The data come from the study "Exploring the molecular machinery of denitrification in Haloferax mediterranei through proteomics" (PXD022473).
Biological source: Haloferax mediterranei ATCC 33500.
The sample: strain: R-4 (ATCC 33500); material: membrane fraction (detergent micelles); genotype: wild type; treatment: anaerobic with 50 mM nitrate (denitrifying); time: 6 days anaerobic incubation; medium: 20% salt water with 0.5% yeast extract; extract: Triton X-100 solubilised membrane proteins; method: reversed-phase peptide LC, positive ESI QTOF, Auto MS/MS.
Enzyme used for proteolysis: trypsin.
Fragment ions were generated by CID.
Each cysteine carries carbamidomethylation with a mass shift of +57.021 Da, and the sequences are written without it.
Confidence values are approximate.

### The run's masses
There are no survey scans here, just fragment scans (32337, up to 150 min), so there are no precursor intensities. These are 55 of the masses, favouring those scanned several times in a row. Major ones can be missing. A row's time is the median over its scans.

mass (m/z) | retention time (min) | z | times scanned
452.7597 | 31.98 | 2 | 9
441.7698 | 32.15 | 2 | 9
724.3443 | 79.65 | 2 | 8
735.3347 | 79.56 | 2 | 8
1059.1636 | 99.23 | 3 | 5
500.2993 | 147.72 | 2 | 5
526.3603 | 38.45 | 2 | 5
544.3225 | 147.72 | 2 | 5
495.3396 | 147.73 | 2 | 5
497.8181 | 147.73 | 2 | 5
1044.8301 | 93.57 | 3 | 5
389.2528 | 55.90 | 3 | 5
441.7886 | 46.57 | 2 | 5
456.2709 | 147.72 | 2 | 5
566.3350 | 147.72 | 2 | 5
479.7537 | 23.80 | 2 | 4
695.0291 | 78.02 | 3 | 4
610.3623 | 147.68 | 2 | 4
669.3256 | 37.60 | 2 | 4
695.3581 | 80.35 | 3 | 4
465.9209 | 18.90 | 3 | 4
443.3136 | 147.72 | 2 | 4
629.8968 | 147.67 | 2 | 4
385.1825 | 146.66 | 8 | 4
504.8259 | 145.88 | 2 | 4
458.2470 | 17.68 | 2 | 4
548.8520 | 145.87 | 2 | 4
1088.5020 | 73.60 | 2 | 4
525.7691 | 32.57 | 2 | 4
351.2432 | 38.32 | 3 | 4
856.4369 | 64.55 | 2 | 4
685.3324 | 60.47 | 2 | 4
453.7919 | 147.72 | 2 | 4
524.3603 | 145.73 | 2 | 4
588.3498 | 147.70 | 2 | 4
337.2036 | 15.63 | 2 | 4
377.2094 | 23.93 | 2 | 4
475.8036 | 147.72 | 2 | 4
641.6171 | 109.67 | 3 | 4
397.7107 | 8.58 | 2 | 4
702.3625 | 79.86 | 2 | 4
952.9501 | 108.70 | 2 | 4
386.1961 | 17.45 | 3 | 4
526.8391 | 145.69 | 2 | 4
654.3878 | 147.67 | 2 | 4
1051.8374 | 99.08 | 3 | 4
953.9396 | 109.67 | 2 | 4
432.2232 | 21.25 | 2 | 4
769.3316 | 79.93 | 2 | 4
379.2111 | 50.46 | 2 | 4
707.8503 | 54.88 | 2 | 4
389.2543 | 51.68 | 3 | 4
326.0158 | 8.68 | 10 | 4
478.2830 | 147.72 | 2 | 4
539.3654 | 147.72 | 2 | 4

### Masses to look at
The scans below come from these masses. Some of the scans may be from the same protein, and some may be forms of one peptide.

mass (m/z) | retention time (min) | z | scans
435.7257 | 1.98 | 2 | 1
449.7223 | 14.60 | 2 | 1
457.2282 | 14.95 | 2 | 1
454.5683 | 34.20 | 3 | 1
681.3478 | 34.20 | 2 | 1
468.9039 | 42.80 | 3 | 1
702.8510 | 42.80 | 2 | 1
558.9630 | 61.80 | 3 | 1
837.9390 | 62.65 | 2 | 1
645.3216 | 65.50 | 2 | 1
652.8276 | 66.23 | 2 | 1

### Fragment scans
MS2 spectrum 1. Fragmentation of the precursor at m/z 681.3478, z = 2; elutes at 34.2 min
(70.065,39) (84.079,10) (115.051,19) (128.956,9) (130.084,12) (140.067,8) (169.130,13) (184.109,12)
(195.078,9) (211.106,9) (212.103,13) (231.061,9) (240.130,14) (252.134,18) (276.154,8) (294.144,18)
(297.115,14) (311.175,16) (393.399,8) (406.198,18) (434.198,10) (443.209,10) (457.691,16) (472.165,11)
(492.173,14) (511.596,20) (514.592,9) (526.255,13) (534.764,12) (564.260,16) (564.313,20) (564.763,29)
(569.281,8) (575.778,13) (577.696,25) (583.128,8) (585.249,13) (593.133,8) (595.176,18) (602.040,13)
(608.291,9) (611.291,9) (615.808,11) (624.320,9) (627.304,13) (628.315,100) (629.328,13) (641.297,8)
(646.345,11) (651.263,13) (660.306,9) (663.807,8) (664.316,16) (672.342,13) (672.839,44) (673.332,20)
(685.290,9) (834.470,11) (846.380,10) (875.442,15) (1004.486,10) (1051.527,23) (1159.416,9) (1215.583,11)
Ion assignments:
276.154  y2
834.470  y7
1051.527  y9
526.255  y9^2+
624.320  y11^2+
212.103  b2
311.175  b3
585.249  b6
1215.583  b11
608.291  b11^2+
615.808  y11-NH3^2+
195.078  b2-NH3
294.144  b3-NH3
534.764  b10-H2O^2+
184.109  a2
672.342  precursor-H2O^2+
672.839  precursor-NH3^2+
70.065  immonium P
84.079  immonium K-NH3
Candidates:
1. NPVGCGPYKLEK (confident)

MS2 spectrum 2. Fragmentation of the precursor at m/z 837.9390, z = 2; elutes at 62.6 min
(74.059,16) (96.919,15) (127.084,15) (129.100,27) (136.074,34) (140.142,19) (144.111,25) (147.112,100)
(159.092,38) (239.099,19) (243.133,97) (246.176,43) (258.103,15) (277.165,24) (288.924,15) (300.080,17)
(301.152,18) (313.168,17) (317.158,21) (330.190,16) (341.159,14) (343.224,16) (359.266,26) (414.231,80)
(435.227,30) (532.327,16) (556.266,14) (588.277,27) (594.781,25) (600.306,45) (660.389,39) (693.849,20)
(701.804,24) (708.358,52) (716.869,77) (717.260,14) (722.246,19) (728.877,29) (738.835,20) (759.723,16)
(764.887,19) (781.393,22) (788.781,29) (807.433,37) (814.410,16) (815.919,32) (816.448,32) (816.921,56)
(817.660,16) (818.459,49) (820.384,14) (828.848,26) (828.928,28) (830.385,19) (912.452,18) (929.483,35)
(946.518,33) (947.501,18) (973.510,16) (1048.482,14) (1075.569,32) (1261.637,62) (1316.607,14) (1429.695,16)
Ion assignments:
147.112  y1
246.176  y2
359.266  y3
660.389  y6
818.459  y8
946.518  y9
1075.569  y10
1261.637  y11
716.869  y12^2+
781.393  y13^2+
243.133  b2
414.231  b3
600.306  b4
1316.607  b11
1429.695  b12
764.887  b13^2+
929.483  y9-NH3
708.358  y12-NH3^2+
828.928  precursor-H2O^2+
301.152  int. EK[Carbamyl]
74.059  immonium T
159.092  immonium W
Candidates:
1. LEK[Carbamyl]WEQGTSVDIVK (fairly confident)

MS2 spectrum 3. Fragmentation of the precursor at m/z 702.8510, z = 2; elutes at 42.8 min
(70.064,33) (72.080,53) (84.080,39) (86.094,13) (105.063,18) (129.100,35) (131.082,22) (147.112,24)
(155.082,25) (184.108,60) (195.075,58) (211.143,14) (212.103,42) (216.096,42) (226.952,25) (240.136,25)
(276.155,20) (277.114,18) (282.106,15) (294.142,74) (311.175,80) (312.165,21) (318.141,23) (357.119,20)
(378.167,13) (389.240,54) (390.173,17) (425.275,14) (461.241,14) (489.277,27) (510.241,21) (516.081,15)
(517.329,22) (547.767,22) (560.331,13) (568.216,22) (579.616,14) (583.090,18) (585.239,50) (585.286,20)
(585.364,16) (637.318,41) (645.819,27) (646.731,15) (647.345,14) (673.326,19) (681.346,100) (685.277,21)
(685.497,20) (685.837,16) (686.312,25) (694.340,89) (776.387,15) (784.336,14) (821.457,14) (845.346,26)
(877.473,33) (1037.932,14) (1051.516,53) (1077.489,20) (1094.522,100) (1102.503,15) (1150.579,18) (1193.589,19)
Against scan 1, the neutral mass is about 43.01 Da heavier. Recurring here: that scan's b2, b3, b6 and y2. Shifted by that mass, divided by the ion's charge: scan 1's y7 to 877.473, y9 to 1094.522, y9^2+ to 547.767, y11^2+ to 645.819.
Ion assignments:
147.112  y1
276.155  y2
389.240  y3
560.331  y4
877.473  y7
1094.522  y9
547.767  y9^2+
1193.589  y10
645.819  y11^2+
212.103  b2
311.175  b3
585.239  b6
845.346  b8
129.100  y1-H2O
510.241  y8-H2O^2+
1077.489  y9-NH3
637.318  y11-NH3^2+
195.075  b2-NH3
294.142  b3-NH3
568.216  b6-NH3
184.108  a2
694.340  precursor-NH3^2+
155.082  int. GP
318.141  int. GPY
70.064  immonium P
72.080  immonium V
84.080  immonium K-NH3
86.094  immonium L/I
Candidates:
1. NPVGCGPYK[Carbamyl]LEK (fairly confident)

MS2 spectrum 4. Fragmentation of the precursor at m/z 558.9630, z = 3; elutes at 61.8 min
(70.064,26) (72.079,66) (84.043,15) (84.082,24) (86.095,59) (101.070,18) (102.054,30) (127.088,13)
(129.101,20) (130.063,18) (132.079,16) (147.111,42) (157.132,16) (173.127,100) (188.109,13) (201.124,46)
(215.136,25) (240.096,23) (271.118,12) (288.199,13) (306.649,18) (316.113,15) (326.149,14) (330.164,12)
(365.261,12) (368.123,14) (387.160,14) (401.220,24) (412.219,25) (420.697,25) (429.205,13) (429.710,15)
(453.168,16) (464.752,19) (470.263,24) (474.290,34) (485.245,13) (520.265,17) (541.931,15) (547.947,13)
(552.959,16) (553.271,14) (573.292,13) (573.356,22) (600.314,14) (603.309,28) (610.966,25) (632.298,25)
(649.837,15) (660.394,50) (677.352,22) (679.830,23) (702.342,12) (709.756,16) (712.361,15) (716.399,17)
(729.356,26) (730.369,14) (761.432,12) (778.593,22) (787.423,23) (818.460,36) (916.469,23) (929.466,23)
The same neutral mass as scan 2, at another charge. A modification may sit on another residue here, which would move the fragments between the two sites. Recurring here: scan 2's b4, y1, y6 and y8.
Ion assignments:
147.111  y1
474.290  y4
573.356  y5
660.394  y6
761.432  y7
818.460  y8
600.314  b4
729.356  b5
429.205  b6^2+
401.220  y8-NH3^2+
464.752  y9-H2O^2+
420.697  b6-NH3^2+
129.101  a1
552.959  precursor-H2O^3+
72.079  immonium V
84.043  immonium E-H2O
86.095  immonium L/I
101.070  immonium Q
102.054  immonium E
Candidates:
1. [Carbamyl]-LEKWEQGTSVDIVK (tentative)
2. LEK[Carbamyl]WEQGTSVDIVK (doubtful)
Same sequence; the site is what is uncertain.

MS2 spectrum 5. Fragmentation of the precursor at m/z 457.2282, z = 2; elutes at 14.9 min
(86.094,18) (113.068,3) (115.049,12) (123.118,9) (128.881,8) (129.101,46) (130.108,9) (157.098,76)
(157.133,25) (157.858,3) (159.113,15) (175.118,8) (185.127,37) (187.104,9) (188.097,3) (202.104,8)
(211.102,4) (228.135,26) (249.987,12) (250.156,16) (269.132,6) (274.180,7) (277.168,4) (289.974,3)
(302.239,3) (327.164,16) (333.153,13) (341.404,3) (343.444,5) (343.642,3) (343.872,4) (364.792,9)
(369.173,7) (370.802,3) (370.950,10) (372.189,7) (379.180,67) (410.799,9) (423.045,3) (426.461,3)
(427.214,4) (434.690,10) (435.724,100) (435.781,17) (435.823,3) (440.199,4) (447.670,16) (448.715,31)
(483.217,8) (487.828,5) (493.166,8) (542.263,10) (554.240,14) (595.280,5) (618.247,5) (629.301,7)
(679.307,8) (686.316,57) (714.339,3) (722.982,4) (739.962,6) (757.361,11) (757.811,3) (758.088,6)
Ion assignments:
175.118  y1
542.263  y4
629.301  y5
686.316  y6
757.361  y7
379.180  y7^2+
157.098  b1
228.135  b2
372.189  b4
483.217  b5-H2O
129.101  a1
448.715  precursor-NH3^2+
86.094  immonium L/I
Candidates:
1. [Carbamyl]-LAGSEHTR (fairly confident)

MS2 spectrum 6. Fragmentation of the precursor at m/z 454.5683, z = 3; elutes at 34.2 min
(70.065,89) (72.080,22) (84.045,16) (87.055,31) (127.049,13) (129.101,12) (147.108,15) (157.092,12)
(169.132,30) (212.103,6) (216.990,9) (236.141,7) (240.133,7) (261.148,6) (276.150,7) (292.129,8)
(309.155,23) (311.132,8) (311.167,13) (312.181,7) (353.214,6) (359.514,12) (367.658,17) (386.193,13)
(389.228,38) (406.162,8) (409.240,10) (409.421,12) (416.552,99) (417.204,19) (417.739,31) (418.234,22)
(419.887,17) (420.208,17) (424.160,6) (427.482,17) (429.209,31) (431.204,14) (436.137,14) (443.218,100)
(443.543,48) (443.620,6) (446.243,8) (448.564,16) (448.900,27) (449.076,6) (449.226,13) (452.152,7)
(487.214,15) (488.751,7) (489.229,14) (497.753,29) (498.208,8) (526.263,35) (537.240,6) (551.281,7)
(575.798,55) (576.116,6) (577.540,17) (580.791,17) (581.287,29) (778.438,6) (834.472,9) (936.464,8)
The same neutral mass as scan 1, in a different charge state and at about the same time. Shared peaks include scan 1's b2, b3, y2, y7 and y9^2+.
Ion assignments:
276.150  y2
389.228  y6^2+
834.472  y7
417.739  y7^2+
497.753  y8^2+
526.263  y9^2+
575.798  y10^2+
416.552  y11^3+
212.103  b2
311.167  b3
129.101  y1-H2O
488.751  y8-H2O^2+
87.055  a1
448.564  precursor-H2O^3+
70.065  immonium P
72.080  immonium V
84.045  immonium E-H2O
Candidates:
1. NPVGCGPYKLEK (confident)

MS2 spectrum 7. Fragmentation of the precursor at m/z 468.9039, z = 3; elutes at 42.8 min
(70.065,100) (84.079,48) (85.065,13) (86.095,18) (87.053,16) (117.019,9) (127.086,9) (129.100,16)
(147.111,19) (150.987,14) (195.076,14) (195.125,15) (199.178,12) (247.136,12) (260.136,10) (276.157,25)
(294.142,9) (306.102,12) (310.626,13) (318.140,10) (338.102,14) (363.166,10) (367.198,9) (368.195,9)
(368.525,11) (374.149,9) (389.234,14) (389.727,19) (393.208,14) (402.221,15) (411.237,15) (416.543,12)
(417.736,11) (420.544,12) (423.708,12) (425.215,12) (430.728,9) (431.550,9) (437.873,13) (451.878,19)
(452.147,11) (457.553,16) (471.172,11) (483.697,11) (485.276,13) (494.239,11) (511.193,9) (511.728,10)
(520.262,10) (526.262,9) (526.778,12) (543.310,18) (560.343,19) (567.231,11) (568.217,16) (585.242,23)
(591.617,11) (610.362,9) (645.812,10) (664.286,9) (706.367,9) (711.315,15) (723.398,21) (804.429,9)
The same neutral mass as scan 3, at another charge and at about the same time. Recurring here: scan 3's b6, y1, y2, y3 and y4.
Ion assignments:
147.111  y1
276.157  y2
389.234  y3
195.125  y3^2+
560.343  y4
723.398  y5
368.195  b4
585.242  b6
543.310  y4-NH3
706.367  y5-NH3
402.221  y6-NH3^2+
430.728  y7-NH3^2+
195.076  b2-NH3
294.142  b3-NH3
511.193  b5-NH3
567.231  b6-H2O
568.217  b6-NH3
664.286  b7-H2O
374.149  int. VGCG
70.065  immonium P
84.079  immonium K-NH3
86.095  immonium L/I
Candidates:
1. NPVGCGPYK[Carbamyl]LEK (fairly confident)

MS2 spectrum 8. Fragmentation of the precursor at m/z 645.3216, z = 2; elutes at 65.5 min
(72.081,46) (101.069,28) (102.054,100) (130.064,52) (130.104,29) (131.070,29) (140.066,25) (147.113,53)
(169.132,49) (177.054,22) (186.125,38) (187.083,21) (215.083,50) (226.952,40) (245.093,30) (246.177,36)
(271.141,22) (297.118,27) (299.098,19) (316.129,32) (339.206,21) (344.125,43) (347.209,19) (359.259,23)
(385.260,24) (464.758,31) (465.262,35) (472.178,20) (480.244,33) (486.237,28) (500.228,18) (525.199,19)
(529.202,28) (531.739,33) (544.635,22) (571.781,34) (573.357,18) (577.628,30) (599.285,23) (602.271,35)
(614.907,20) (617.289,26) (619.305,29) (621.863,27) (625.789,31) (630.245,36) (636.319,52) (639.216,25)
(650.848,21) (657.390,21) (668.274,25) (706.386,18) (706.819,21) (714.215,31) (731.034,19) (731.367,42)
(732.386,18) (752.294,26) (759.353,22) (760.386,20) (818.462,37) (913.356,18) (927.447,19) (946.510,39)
Compared with scan 2, the neutral mass is about 385.23 Da lighter. Recurring here: scan 2's y1, y2, y3, y8 and y9.
Ion assignments:
147.113  y1
246.177  y2
359.259  y3
573.357  y5
818.462  y8
946.510  y9
215.083  b1
344.125  b2
472.178  b3
529.202  b4
630.245  b5
464.758  y9-H2O^2+
913.356  b8-H2O
187.083  a1
316.129  a2
636.319  precursor-H2O^2+
72.081  immonium V
101.069  immonium Q
102.054  immonium E
465.262  y9-H2O^2+ isotope
Candidates:
1. [Formyl]-WEQGTSVDIVK (fairly confident)

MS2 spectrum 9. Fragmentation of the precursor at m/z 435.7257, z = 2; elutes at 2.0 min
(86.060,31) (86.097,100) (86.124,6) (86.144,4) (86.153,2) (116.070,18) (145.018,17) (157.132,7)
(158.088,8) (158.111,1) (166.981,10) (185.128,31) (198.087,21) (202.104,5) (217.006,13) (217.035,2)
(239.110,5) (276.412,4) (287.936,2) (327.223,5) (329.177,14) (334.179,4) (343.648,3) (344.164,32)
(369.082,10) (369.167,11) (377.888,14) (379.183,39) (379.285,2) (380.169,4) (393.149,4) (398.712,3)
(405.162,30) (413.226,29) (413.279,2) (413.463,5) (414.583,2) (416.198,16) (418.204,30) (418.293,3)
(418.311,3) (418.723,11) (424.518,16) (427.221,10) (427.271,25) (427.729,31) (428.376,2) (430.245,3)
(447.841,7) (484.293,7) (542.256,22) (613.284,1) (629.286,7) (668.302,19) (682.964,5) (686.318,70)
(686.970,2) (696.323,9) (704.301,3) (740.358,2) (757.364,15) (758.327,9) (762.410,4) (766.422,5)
Against scan 5, the neutral mass is about 43.00 Da lighter. Shared peaks include scan 5's y6, y7 and y7^2+. Moved by the same mass: that scan's b2 to 185.128, b4 to 329.177.
Ion assignments:
413.226  y3
686.318  y6
757.364  y7
379.183  y7^2+
185.128  b2
329.177  b4
696.323  b7
668.302  y6-H2O
157.132  a2
86.097  immonium L/I
Candidates:
1. LAGSEHTR (fairly confident)

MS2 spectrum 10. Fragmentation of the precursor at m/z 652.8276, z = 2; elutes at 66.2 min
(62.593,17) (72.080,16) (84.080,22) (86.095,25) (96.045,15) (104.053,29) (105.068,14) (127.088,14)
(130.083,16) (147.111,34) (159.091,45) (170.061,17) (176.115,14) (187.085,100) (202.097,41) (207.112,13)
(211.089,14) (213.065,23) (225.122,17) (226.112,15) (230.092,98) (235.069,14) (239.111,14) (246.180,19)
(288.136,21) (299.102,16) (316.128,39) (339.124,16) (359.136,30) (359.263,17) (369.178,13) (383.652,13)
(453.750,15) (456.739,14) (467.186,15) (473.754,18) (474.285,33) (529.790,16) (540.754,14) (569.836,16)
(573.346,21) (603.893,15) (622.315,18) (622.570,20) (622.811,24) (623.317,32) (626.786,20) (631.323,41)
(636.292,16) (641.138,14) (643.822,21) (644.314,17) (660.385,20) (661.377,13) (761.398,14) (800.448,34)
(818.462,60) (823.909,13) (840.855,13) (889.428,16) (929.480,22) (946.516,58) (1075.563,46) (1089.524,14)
Relative to scan 2, the neutral mass is about 370.22 Da lighter. Recurring here: scan 2's y1, y2, y3, y6, y8, y9 and y10.
Ion assignments:
147.111  y1
246.180  y2
359.263  y3
474.285  y4
573.346  y5
660.385  y6
818.462  y8
946.516  y9
473.754  y9^2+
1075.563  y10
230.092  b1
359.136  b2
130.083  y1-NH3
800.448  y8-H2O
929.480  y9-NH3
202.097  a1
643.822  precursor-H2O^2+
644.314  precursor-NH3^2+
72.080  immonium V
84.080  immonium K-NH3
86.095  immonium L/I
159.091  immonium W
Candidates:
1. [Carbamyl]-WEQGTSVDIVK (leaning)

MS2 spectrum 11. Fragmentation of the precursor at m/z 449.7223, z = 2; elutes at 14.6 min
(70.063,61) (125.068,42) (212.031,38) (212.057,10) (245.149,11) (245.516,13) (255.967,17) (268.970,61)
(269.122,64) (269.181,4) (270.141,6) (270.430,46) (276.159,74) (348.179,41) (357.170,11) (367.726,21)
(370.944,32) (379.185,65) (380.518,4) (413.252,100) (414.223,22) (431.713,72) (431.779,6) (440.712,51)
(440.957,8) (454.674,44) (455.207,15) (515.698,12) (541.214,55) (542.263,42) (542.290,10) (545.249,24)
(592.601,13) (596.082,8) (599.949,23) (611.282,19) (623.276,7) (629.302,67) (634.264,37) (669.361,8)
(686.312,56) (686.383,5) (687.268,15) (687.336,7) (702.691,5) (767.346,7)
Against scan 9, this peptide measures about 27.99 Da heavier. Shared peaks include that scan's y6 and y7^2+. Shifted by that mass: that scan's b4 to 357.170.
Ion assignments:
276.159  y2
542.263  y4
629.302  y5
686.312  y6
379.185  y7^2+
270.141  b3
357.170  b4
623.276  b6
611.282  y5-H2O
440.712  precursor-H2O^2+
Candidates:
1. [Formyl]-LAGSEHTR (fairly confident)

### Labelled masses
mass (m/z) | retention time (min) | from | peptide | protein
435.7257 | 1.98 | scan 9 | LAGSEHTR | dppA
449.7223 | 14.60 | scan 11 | [Formyl]-LAGSEHTR | dppA
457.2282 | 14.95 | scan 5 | [Carbamyl]-LAGSEHTR | dppA
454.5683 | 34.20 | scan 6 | NPVGCGPYKLEK | dppA
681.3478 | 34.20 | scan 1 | NPVGCGPYKLEK | dppA
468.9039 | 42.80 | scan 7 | NPVGCGPYK[Carbamyl]LEK | dppA
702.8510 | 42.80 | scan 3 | NPVGCGPYK[Carbamyl]LEK | dppA
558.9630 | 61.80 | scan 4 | [Carbamyl]-LEKWEQGTSVDIVK (site uncertain) | dppA
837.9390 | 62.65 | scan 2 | LEK[Carbamyl]WEQGTSVDIVK | dppA
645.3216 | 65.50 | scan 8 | [Formyl]-WEQGTSVDIVK | dppA
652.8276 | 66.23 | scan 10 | [Carbamyl]-WEQGTSVDIVK (uncertain) | dppA, if the peptide is right

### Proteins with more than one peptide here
- Scans 1, 2, 3, 4, 5, 6, 7, 8, 9 and 11: 4 peptides of ABC transporter substrate-binding protein (dppA, I3R0P6). These scans cover residues 144-151 and 242-264 of its 615 residues. Scan 10 may belong here too.